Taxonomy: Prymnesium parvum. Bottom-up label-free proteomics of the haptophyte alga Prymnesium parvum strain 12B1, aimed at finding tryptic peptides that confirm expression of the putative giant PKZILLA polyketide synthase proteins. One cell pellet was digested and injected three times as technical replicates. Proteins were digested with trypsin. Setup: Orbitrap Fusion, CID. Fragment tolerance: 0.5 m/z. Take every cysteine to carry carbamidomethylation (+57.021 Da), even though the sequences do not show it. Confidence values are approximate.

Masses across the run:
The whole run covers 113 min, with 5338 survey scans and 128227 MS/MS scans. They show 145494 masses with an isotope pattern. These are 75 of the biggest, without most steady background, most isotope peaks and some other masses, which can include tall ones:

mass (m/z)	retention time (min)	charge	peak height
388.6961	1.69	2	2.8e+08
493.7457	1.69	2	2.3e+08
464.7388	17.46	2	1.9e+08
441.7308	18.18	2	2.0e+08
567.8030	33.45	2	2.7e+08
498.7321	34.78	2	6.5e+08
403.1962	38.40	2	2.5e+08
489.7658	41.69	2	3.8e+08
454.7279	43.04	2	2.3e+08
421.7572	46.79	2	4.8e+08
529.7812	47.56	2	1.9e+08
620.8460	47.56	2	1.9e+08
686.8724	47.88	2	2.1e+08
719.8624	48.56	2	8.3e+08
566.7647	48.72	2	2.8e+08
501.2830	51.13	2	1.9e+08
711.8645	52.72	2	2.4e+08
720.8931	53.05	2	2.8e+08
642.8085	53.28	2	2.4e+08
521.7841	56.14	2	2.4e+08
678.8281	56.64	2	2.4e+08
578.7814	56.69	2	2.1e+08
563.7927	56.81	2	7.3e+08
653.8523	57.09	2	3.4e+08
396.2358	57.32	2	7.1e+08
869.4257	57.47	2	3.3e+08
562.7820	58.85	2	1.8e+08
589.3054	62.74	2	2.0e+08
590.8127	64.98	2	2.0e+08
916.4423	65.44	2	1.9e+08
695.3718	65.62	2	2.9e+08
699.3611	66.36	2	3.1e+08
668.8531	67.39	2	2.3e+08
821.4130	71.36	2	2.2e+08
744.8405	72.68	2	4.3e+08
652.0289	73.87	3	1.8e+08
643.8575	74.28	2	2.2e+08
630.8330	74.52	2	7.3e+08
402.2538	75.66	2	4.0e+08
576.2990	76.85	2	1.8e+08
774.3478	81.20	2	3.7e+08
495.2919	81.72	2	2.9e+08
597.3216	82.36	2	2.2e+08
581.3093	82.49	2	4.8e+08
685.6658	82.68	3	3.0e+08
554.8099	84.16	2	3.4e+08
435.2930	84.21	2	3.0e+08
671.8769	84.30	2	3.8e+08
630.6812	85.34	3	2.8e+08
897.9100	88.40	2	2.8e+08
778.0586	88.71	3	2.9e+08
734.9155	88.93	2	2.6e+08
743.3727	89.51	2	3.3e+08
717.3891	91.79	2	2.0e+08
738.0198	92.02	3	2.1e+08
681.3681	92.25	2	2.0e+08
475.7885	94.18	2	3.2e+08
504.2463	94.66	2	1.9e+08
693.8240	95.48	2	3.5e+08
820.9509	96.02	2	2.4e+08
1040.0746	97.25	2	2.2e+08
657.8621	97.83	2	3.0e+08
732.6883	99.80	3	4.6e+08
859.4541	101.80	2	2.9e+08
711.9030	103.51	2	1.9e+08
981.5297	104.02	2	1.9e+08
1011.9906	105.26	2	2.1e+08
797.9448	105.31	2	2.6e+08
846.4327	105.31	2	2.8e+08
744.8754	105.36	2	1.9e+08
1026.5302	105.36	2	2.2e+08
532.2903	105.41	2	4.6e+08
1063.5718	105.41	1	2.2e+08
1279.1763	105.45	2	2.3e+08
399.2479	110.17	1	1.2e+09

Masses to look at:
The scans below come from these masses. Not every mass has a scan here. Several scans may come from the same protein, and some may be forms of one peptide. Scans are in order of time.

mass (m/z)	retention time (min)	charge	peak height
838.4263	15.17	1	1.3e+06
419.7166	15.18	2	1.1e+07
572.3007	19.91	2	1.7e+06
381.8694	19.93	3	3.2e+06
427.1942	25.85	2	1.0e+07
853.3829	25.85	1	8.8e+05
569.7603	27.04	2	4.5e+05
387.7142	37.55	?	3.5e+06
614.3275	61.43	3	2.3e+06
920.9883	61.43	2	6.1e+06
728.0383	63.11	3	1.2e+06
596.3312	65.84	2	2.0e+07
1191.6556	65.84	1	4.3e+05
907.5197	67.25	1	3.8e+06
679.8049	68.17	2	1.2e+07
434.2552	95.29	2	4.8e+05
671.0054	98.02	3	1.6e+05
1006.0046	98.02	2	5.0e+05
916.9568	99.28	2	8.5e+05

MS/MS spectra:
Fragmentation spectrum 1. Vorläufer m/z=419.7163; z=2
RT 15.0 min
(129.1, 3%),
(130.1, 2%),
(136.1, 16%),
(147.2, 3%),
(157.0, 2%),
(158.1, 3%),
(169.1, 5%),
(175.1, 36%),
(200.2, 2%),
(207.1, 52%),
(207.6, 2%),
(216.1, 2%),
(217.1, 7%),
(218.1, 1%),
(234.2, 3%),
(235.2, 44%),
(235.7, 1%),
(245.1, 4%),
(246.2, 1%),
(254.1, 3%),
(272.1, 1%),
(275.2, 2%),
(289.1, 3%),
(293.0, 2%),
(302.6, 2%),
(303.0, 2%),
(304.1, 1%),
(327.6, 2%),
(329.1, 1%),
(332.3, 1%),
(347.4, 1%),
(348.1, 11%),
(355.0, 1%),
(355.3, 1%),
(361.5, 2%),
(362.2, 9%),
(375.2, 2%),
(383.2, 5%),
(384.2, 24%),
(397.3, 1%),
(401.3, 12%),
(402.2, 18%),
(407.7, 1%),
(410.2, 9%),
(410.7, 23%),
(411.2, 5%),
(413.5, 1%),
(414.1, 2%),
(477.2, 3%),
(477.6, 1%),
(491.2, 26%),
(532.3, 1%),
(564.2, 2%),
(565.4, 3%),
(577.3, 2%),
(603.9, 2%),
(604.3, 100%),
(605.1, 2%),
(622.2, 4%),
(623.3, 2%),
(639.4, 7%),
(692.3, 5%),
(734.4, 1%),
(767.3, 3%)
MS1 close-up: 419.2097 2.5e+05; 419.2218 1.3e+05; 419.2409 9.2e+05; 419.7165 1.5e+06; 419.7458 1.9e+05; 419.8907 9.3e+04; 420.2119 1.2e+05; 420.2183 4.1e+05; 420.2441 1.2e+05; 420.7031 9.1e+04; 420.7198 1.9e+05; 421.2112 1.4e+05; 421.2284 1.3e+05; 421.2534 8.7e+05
First choice: AYIESQK - near certain
Fragment annotation:
129.1 → y1-H2O
136.1 → immonium Y
147.2 → y1
207.1 → a2
217.1 → b2-H2O
235.2 → b2
302.6 → y5++
348.1 → b3
362.2 → y3
384.2 → y6++
410.7 → parent-H2O++
477.2 → b4
491.2 → y4
604.3 → y5
692.3 → b6
767.3 → y6

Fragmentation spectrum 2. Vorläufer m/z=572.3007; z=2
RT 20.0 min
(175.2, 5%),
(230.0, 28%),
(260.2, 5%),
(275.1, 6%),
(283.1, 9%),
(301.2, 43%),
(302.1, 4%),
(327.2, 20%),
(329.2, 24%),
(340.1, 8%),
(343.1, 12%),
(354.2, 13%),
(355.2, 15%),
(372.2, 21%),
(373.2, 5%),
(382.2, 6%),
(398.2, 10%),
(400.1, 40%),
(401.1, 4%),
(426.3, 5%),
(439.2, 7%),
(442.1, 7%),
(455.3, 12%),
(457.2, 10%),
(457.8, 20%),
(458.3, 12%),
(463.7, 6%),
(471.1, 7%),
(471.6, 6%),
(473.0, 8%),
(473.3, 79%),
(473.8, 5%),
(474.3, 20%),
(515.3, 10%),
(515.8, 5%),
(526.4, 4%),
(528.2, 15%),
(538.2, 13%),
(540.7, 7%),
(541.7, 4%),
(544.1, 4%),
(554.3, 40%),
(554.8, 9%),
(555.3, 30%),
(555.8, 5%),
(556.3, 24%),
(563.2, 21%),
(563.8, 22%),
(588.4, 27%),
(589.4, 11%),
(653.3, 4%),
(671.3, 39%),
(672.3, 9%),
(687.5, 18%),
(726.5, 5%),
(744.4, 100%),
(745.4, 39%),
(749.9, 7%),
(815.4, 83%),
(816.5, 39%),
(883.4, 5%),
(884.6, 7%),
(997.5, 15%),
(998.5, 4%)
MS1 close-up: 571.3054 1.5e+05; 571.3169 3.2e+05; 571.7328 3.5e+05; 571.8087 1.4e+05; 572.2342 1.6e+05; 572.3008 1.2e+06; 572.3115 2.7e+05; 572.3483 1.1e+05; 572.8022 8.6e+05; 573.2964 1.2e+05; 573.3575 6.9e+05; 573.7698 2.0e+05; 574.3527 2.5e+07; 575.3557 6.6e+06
First choice: GGDVAGVDPTKK - near certain
Fragment annotation:
230.0 → b3
275.1 → y2
301.2 → a4
329.2 → b4
372.2 → a5
382.2 → b5-H2O
400.1 → b5
401.1 → b5 isotope
439.2 → b6-H2O
455.3 → y4-H2O
457.2 → b6
457.8 → y9++
473.3 → y4
515.3 → y10++
538.2 → b7-H2O
556.3 → b7
563.2 → parent-H2O++
588.4 → y5
589.4 → y5 isotope
653.3 → b8-H2O
671.3 → b8
672.3 → b8 isotope
687.5 → y6
726.5 → y7-H2O
744.4 → y7
745.4 → y7 isotope
815.4 → y8
816.5 → y8 isotope
997.5 → b11
998.5 → b11 isotope

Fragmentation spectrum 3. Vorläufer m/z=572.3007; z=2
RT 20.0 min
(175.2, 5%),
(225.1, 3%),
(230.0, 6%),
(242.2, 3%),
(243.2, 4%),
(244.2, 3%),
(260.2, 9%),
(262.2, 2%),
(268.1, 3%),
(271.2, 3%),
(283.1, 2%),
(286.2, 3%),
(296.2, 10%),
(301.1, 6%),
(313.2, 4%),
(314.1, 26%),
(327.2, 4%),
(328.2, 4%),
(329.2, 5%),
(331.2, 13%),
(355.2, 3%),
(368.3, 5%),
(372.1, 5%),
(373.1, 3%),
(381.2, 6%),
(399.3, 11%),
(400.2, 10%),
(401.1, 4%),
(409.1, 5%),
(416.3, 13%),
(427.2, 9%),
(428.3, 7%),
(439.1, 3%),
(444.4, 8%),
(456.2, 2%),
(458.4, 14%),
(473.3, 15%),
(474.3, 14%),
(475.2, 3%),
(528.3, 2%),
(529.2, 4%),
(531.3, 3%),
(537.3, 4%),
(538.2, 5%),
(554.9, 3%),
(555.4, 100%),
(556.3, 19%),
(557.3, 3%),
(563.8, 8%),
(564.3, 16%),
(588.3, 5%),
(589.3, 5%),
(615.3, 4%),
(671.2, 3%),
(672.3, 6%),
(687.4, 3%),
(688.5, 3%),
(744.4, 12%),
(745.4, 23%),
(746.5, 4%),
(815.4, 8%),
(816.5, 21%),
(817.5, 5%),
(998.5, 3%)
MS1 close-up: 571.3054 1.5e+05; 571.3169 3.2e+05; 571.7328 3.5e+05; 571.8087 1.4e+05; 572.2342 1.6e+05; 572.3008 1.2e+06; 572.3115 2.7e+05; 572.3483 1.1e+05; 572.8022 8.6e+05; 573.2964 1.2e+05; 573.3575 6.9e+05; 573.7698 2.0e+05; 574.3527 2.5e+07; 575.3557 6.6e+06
The same precursor as scan 2 and at about the same time. Shared peaks include scan 2's b3, b4, b8, y4, y5, y6, y7 and y8.
First choice: GGDVAGVDPTKK - near certain
Fragment annotation:
230.0 → b3
301.1 → a4
329.2 → b4
372.1 → a5
399.3 → y8-H2O++
456.2 → y4-NH3
473.3 → y4
528.3 → a7
538.2 → b7-H2O
588.3 → y5
671.2 → b8
687.4 → y6
744.4 → y7
815.4 → y8

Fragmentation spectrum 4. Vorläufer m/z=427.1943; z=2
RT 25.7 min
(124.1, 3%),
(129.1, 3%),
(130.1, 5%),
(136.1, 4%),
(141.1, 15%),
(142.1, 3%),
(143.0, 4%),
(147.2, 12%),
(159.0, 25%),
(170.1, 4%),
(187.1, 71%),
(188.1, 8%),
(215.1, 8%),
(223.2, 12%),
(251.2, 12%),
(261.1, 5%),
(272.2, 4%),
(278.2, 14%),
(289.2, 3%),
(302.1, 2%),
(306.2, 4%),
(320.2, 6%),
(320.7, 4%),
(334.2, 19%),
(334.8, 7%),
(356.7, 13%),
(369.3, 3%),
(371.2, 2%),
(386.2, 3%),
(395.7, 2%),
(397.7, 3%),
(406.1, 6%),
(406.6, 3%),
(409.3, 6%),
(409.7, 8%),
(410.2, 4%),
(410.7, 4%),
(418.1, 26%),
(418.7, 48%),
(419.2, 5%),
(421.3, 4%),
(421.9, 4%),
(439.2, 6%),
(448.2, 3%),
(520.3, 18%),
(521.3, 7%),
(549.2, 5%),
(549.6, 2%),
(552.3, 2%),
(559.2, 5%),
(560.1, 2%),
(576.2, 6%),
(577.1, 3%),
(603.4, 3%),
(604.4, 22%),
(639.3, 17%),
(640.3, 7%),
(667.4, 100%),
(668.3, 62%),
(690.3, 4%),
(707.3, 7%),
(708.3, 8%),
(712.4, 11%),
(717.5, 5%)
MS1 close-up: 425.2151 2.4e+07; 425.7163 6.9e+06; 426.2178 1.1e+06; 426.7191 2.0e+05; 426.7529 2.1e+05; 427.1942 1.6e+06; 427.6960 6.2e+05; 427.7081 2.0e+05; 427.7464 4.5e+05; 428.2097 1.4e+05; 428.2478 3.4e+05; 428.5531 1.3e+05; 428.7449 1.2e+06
First choice: GEFNQMK - near certain
Fragment annotation:
129.1 → y1-H2O
147.2 → y1
159.0 → a2
187.1 → b2
278.2 → y2
306.2 → a3
334.2 → b3
418.1 → parent-H2O++
448.2 → b4
520.3 → y4
521.3 → y4 isotope
576.2 → b5
577.1 → b5 isotope
667.4 → y5
690.3 → b6-NH3
707.3 → b6

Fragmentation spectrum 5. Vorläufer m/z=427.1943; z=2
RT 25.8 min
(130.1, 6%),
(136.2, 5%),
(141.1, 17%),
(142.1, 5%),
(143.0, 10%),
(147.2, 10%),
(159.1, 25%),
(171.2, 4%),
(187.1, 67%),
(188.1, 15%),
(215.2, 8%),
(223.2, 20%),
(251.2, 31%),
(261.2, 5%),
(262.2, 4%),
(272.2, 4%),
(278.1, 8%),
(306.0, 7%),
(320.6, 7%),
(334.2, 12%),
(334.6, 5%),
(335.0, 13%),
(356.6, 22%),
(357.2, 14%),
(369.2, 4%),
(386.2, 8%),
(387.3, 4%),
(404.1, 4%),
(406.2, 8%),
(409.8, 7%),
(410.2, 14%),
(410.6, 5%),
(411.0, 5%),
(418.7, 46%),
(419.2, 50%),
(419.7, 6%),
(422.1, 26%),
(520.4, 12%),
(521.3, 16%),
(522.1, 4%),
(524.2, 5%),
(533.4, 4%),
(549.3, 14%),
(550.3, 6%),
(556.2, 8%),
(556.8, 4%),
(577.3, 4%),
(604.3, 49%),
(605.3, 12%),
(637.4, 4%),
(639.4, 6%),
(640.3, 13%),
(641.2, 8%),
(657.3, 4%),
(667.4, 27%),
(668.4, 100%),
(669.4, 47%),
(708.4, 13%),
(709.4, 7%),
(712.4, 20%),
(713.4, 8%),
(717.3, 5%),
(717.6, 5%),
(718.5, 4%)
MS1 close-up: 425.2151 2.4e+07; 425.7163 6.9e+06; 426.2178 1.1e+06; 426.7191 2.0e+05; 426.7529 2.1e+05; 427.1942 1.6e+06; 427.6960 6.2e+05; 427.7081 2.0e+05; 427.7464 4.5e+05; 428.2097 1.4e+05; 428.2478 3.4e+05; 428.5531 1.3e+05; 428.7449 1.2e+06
Same precursor as scan 4 and at about the same time. Recurring here: that scan's b2, b3, y1, y2, y4 and y5.
First choice: GEFNQMK - near certain
Fragment annotation:
130.1 → y1-NH3
147.2 → y1
159.1 → a2
187.1 → b2
278.1 → y2
306.0 → a3
334.2 → b3
406.2 → y3
520.4 → y4
667.4 → y5

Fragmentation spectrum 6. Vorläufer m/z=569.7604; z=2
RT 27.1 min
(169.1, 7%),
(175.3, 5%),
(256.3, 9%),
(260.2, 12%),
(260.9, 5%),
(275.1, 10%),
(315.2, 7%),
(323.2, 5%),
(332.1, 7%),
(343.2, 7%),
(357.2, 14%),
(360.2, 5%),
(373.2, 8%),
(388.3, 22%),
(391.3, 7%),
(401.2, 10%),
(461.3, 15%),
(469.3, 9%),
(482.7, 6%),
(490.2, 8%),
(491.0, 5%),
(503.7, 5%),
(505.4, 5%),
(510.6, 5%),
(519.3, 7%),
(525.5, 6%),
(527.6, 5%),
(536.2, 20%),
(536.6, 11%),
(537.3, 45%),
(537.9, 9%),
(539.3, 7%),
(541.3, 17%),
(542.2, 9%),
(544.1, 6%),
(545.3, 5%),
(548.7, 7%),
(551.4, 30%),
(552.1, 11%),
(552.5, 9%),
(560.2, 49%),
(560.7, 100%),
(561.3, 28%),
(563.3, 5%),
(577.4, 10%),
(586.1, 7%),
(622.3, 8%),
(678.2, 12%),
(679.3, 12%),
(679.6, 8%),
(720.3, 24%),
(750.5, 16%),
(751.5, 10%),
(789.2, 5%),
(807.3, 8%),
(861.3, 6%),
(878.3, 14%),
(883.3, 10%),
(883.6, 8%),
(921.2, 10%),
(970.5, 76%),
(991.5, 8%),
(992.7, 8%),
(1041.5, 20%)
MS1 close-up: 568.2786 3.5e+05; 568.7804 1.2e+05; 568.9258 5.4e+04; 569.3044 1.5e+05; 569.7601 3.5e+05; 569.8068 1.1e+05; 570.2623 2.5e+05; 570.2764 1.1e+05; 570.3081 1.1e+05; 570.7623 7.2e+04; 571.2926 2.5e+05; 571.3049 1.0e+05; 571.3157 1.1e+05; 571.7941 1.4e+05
First choice: PASYCVENAK - near certain
Fragment annotation:
169.1 → b2
256.3 → b3
315.2 → y3-NH3
332.1 → y3
391.3 → a4
401.2 → b4-H2O
461.3 → y4
560.2 → y5
560.7 → parent-H2O++
678.2 → b6
720.3 → y6
789.2 → b7-H2O
807.3 → b7
883.3 → y7
921.2 → b8
970.5 → y8
1041.5 → y9

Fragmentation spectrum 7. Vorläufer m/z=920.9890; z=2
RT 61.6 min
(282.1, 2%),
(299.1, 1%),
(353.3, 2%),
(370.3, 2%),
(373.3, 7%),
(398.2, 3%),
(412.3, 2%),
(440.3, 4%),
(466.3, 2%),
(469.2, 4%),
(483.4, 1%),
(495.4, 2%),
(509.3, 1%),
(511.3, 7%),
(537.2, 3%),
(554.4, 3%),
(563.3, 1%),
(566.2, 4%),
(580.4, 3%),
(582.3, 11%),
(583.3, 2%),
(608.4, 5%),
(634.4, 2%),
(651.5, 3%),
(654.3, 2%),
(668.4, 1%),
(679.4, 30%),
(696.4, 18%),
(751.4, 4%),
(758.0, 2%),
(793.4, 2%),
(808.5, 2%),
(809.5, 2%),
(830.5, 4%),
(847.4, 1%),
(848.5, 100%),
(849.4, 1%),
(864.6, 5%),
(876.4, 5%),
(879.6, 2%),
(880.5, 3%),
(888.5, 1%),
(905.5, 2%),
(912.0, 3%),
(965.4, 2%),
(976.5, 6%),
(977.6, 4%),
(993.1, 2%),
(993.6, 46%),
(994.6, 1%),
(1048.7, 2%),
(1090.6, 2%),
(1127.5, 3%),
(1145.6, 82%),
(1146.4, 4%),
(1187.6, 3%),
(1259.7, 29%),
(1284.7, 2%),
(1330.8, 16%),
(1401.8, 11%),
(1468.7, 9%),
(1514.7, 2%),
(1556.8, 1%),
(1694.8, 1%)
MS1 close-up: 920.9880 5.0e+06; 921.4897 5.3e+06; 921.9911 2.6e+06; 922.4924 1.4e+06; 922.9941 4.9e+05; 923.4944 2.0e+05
First choice: LAAALAANPAEPPPPSPEK - near certain
Fragment annotation:
373.3 → y3
412.3 → a5
440.3 → b5
511.3 → b6
554.4 → a7
582.3 → b7
583.3 → b7 isotope
654.3 → y6
679.4 → b8-NH3
696.4 → b8
751.4 → y7
758.0 → y15++
830.5 → y8-H2O
848.5 → y8
849.4 → y8 isotope
864.6 → b10
912.0 → parent-H2O++
976.5 → b11-NH3
993.6 → b11
994.6 → b11 isotope
1090.6 → b12
1145.6 → y11
1187.6 → b13
1259.7 → y12
1284.7 → b14
1330.8 → y13
1401.8 → y14
1468.7 → b16

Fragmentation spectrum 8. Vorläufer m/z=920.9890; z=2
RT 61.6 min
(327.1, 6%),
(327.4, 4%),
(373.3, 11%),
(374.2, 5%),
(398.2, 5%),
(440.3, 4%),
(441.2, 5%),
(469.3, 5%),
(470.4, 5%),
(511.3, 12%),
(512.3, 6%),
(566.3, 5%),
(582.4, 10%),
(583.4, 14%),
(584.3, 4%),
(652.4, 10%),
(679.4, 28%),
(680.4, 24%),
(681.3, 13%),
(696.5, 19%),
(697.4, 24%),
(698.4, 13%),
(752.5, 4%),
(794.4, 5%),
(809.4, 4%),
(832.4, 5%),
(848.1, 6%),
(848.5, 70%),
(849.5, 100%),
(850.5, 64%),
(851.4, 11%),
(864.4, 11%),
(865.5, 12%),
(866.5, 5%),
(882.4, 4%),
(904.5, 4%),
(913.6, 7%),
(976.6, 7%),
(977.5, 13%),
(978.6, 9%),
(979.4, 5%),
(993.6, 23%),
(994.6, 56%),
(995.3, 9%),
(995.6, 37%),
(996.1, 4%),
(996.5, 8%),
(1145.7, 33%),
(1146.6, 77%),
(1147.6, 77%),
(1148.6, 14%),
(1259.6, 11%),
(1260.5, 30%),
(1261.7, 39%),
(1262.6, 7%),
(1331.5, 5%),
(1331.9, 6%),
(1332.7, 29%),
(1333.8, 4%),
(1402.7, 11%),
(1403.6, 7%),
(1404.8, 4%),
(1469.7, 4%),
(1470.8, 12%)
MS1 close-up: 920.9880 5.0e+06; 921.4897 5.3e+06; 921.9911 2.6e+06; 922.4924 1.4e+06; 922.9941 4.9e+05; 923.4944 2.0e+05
Same precursor as scan 7 and at about the same time. Recurring here: that scan's b6, b7, b8, b11, y3, y8, y11 and y12.
First choice: LAAALAANPAEPPPPSPEK - very likely
Fragment annotation:
373.3 → y3
440.3 → b5
511.3 → b6
582.4 → b7
679.4 → b8-NH3
696.5 → b8
848.5 → y8
864.4 → y18++ or b10
976.6 → b11-NH3
977.5 → y9
978.6 → y9 isotope
993.6 → b11
1145.7 → y11
1259.6 → y12

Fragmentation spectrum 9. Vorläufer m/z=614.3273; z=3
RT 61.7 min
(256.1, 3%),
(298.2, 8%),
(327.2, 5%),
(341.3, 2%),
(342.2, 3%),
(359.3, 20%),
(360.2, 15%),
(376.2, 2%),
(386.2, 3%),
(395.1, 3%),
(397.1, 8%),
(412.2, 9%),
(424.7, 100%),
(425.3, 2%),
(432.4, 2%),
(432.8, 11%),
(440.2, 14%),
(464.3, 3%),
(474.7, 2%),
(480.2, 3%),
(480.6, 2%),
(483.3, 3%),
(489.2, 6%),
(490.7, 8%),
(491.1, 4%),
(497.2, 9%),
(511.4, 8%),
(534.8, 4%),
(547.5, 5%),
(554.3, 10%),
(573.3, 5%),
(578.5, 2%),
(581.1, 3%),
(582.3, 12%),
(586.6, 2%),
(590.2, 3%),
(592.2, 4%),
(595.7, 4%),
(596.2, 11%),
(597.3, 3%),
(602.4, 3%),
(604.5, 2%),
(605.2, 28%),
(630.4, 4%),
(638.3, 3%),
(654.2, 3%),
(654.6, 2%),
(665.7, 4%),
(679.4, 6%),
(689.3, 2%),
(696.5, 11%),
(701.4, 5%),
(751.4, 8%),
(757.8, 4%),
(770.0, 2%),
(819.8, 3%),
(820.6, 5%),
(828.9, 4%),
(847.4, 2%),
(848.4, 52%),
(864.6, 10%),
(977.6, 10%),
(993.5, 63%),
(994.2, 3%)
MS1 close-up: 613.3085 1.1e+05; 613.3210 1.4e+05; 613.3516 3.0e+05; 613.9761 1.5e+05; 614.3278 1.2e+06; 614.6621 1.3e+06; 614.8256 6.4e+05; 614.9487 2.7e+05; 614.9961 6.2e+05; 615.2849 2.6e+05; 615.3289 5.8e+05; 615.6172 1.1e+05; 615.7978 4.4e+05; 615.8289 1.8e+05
Same neutral mass as scan 7, at another charge and at about the same time. The peaks in common include scan 7's b5, b6, b7, b8, b11, y7 and y8.
First choice: LAAALAANPAEPPPPSPEK - near certain
Fragment annotation:
256.1 → b3
327.2 → b4
397.1 → b9++
412.2 → a5
424.7 → y8++
432.8 → b10++
440.2 → b5
497.2 → b11++
511.4 → b6
573.3 → y11++
582.3 → b7
630.4 → y12++
696.5 → b8
701.4 → y14++
751.4 → y7
828.9 → y17++
848.4 → y8
864.6 → b10 or y18++
977.6 → y9
993.5 → b11

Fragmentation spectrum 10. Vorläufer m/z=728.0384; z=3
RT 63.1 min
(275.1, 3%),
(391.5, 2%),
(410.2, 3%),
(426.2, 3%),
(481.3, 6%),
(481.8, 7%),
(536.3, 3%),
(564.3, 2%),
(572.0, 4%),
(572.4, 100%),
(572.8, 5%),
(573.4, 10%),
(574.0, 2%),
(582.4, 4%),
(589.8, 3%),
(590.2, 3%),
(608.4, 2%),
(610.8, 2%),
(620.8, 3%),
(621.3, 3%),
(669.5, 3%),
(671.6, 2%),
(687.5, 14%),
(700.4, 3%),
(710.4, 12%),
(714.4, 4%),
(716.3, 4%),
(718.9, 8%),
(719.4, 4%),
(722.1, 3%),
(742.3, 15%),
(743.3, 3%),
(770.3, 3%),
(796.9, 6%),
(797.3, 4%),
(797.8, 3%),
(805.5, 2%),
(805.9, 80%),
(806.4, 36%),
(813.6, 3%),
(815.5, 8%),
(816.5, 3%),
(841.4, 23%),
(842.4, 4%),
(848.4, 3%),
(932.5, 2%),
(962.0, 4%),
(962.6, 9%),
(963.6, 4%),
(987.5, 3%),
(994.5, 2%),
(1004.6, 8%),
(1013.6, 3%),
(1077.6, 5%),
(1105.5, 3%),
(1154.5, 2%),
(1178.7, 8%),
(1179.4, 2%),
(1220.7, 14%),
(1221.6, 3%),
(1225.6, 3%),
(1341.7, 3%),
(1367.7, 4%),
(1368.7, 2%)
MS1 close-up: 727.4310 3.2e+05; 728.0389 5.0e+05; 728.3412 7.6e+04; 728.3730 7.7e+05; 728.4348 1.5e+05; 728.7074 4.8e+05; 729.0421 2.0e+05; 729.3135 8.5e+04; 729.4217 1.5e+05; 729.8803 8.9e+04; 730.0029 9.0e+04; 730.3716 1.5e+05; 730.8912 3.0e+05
First choice: RPSASSGVVYTDFKDPSQLK - near certain
Fragment annotation:
572.4 → y5
589.8 → y10++
671.6 → y11++
687.5 → y6
742.3 → b8
743.3 → b8 isotope
805.9 → b15++
815.5 → y7
816.5 → y7 isotope
841.4 → b9
962.0 → b18++
962.6 → y8
963.6 → y8 isotope
1004.6 → b10
1013.6 → y19++
1077.6 → y9
1105.5 → b11
1178.7 → y10
1220.7 → b12
1221.6 → b12 isotope
1341.7 → y11
1367.7 → b13
1368.7 → b13 isotope

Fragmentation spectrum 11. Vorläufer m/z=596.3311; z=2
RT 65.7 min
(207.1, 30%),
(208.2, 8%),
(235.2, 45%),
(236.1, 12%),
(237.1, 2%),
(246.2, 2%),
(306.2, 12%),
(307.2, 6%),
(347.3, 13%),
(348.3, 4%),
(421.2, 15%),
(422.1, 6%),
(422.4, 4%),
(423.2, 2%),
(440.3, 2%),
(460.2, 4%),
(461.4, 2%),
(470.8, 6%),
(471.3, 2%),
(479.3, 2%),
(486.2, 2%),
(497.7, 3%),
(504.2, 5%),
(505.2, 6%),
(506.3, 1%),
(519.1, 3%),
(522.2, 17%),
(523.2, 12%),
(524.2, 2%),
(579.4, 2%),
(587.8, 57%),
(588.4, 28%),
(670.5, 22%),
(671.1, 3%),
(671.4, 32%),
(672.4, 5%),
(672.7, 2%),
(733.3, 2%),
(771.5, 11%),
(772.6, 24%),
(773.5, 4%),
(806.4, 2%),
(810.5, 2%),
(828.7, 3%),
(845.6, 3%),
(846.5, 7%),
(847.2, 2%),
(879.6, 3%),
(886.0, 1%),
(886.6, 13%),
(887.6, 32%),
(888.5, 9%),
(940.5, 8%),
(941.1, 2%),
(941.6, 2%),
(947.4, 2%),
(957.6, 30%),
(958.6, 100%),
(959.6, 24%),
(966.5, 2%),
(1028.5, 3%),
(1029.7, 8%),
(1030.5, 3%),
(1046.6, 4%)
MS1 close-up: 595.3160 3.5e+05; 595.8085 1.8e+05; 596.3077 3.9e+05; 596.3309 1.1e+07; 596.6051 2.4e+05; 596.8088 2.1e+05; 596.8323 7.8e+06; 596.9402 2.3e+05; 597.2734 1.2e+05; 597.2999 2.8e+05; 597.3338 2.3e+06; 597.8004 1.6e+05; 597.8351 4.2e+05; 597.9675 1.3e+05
First choice: YAADTPIITVK - near certain
Fragment annotation:
207.1 → a2
235.2 → b2
246.2 → y2
306.2 → b3
347.3 → y3
421.2 → b4
460.2 → y4
504.2 → b5-H2O
522.2 → b5
587.8 → parent-H2O++
670.5 → y6
771.5 → y7
845.6 → b8
886.6 → y8
940.5 → y9-NH3
957.6 → y9

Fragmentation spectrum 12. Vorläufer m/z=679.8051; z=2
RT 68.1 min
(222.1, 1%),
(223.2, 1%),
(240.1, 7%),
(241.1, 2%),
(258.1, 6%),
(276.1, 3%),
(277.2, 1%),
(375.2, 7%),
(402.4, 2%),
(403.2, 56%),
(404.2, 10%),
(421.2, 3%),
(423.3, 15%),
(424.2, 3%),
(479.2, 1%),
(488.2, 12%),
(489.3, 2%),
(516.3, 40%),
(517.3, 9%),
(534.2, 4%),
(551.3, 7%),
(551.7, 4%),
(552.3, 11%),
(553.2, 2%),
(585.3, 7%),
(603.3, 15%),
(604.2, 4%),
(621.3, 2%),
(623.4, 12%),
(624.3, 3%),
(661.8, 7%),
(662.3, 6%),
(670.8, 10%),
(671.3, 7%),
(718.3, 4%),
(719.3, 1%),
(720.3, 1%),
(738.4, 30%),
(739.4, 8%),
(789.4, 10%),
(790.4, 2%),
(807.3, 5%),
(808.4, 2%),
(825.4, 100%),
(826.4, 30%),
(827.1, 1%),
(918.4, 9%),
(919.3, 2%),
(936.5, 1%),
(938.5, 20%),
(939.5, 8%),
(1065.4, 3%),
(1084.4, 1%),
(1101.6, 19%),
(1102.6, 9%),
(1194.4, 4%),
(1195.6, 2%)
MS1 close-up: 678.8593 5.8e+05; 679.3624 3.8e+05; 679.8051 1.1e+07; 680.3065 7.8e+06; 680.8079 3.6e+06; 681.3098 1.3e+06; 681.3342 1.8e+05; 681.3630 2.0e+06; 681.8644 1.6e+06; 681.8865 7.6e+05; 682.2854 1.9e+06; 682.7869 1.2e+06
First choice: EQYLSDAEFEK - near certain
Fragment annotation:
240.1 → b2-H2O
258.1 → b2
276.1 → y2
403.2 → b3-H2O
421.2 → b3
423.3 → y3
424.2 → y3 isotope
516.3 → b4-H2O
551.3 → y9++
552.3 → y4
553.2 → y4 isotope
603.3 → b5-H2O
621.3 → b5
623.4 → y5
624.3 → y5 isotope
670.8 → parent-H2O++
718.3 → b6-H2O
738.4 → y6
739.4 → y6 isotope
789.4 → b7-H2O
825.4 → y7
826.4 → y7 isotope
918.4 → b8-H2O
936.5 → b8
938.5 → y8
939.5 → y8 isotope
1065.4 → b9-H2O
1101.6 → y9
1102.6 → y9 isotope
1194.4 → b10-H2O

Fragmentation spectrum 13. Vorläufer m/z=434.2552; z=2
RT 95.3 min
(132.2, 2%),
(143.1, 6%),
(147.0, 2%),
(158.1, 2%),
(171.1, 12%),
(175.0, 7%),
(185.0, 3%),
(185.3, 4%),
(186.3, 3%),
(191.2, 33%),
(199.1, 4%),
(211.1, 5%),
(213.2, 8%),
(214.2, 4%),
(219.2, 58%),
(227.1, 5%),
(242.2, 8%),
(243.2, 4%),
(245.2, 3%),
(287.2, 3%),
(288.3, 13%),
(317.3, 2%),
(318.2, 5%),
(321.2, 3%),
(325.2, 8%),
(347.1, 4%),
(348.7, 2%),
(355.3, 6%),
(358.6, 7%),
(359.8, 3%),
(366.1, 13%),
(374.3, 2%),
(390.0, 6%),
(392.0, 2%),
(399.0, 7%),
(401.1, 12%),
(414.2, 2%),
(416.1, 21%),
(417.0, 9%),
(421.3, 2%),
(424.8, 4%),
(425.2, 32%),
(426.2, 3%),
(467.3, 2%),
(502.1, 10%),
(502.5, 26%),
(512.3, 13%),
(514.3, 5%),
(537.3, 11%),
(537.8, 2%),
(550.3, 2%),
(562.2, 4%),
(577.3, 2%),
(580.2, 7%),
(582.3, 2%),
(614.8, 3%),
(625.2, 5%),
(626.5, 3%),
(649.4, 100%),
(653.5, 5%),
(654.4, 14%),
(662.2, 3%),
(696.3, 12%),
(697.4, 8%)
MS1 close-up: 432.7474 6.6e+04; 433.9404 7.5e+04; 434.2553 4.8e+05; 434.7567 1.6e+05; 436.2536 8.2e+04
First choice: AFFTLLR - near certain
Fragment annotation:
158.1 → y1-NH3
175.0 → y1
191.2 → a2
219.2 → b2
288.3 → y2
325.2 → y5++
366.1 → b3
401.1 → y3
425.2 → parent-H2O++
467.3 → b4
502.5 → y4
562.2 → b5-H2O
580.2 → b5
649.4 → y5

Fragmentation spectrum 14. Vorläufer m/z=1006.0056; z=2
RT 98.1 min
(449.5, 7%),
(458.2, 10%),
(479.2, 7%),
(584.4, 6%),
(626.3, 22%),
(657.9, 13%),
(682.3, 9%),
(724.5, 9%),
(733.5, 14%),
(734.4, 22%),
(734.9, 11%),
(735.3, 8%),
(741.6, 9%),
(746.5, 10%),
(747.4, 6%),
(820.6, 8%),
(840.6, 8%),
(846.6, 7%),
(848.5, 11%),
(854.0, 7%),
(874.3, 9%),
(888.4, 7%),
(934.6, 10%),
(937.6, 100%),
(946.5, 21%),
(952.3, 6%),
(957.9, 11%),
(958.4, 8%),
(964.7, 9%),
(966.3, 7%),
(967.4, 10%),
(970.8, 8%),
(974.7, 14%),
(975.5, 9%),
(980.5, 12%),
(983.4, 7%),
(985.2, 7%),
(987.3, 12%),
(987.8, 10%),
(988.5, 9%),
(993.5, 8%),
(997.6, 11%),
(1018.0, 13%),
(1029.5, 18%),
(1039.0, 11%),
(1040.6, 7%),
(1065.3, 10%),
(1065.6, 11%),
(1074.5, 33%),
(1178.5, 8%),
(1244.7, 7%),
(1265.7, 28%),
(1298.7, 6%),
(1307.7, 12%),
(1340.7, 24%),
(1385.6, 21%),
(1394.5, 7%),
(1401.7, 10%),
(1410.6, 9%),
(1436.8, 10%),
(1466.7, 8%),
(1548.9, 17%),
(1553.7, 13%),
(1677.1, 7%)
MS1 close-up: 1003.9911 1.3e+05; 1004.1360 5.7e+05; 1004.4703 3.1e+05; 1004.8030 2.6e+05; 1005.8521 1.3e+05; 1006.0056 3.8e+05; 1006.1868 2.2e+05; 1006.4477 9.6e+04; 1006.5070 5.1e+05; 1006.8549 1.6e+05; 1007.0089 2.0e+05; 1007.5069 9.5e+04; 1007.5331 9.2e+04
First choice: ADLGEAFELQPVDPAPSVR - near certain
Fragment annotation:
458.2 → y4 or a5
626.3 → y6
741.6 → y7
840.6 → y8
937.6 → y9
946.5 → b9
970.8 → y18++
1065.6 → y10
1074.5 → b10
1178.5 → y11
1307.7 → y12
1385.6 → b13
1436.8 → y13-H2O
1553.7 → b15

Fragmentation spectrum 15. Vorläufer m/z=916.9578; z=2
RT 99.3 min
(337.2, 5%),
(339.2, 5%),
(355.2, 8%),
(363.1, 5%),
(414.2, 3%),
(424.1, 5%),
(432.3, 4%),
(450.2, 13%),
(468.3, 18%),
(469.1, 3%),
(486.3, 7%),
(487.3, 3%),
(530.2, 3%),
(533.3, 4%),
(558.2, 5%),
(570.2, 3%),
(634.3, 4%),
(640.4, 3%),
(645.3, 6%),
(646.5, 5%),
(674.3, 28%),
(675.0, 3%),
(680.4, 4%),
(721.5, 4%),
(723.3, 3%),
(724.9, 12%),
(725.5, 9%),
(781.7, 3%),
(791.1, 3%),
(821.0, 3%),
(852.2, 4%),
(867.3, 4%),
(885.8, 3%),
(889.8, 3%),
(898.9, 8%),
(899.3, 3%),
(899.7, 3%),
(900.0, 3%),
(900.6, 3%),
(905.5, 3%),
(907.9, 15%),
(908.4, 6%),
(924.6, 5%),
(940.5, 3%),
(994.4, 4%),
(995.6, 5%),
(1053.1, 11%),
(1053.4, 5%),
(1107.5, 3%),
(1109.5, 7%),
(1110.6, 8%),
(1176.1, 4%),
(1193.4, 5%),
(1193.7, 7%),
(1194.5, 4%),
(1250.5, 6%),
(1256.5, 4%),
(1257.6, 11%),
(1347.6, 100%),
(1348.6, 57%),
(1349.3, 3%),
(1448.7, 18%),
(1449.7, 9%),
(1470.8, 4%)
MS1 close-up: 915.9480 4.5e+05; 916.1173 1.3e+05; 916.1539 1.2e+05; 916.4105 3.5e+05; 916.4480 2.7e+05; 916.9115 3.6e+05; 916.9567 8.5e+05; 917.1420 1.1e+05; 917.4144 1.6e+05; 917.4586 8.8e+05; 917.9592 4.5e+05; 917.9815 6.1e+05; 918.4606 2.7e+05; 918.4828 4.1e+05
First choice: IGTITPGPGDYDLTAWR - near certain
Fragment annotation:
432.3 → y3
468.3 → b5-H2O
469.1 → b5-H2O isotope
486.3 → b5
533.3 → y4
640.4 → b7
674.3 → y12++
724.9 → y13++
907.9 → parent-H2O++
924.6 → y7
1193.7 → y10
1250.5 → y11
1347.6 → y12
1348.6 → y12 isotope
1448.7 → y13
1449.7 → y13 isotope

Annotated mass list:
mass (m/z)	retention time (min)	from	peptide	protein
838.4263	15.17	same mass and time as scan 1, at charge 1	AYIESQK	HP domain-containing protein (A0AB34JQ23)
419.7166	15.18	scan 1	AYIESQK	HP domain-containing protein (A0AB34JQ23)
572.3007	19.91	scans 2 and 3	GGDVAGVDPTKK	HP domain-containing protein (A0AB34JQ23)
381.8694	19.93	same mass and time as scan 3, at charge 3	GGDVAGVDPTKK	HP domain-containing protein (A0AB34JQ23)
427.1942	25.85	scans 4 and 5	GEFNQMK	HP domain-containing protein (A0AB34JQ23)
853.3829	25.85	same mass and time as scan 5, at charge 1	GEFNQMK	HP domain-containing protein (A0AB34JQ23)
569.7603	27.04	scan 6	PASYCVENAK	PARP-type domain-containing protein (A0AB34J001)
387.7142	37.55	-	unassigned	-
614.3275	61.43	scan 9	LAAALAANPAEPPPPSPEK	HP domain-containing protein (A0AB34JQ23)
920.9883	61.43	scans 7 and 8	LAAALAANPAEPPPPSPEK	HP domain-containing protein (A0AB34JQ23)
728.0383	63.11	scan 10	RPSASSGVVYTDFKDPSQLK	HP domain-containing protein (A0AB34JQ23)
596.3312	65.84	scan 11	YAADTPIITVK	HP domain-containing protein (A0AB34JQ23)
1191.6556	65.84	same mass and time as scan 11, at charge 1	YAADTPIITVK	HP domain-containing protein (A0AB34JQ23)
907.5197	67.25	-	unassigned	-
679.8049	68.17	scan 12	EQYLSDAEFEK	HP domain-containing protein (A0AB34JQ23)
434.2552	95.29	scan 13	AFFTLLR	Uncharacterized protein (A0AB34J612)
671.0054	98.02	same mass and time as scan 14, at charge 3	ADLGEAFELQPVDPAPSVR	Uncharacterized protein (A0AB34J612)
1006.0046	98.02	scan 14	ADLGEAFELQPVDPAPSVR	Uncharacterized protein (A0AB34J612)
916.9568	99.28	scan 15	IGTITPGPGDYDLTAWR	PARP-type domain-containing protein (A0AB34J001)

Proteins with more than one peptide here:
- Scans 1, 2, 3, 4, 5, 7, 8, 9, 10, 11 and 12: 7 peptides of HP domain-containing protein (AB1Y20_017897, A0AB34JQ23). These scans cover residues 694-711, 742-780, 788-810 and 817-823 of its 837 residues.
- Scans 6 and 15: 2 peptides of PARP-type domain-containing protein (AB1Y20_004705, A0AB34J001). These scans cover residues 2-11 and 31-47 of its 244 residues.
- Scans 13 and 14: 2 peptides of Uncharacterized protein (AB1Y20_003898, A0AB34J612). These scans cover residues 16-22 and 170-188 of its 244 residues.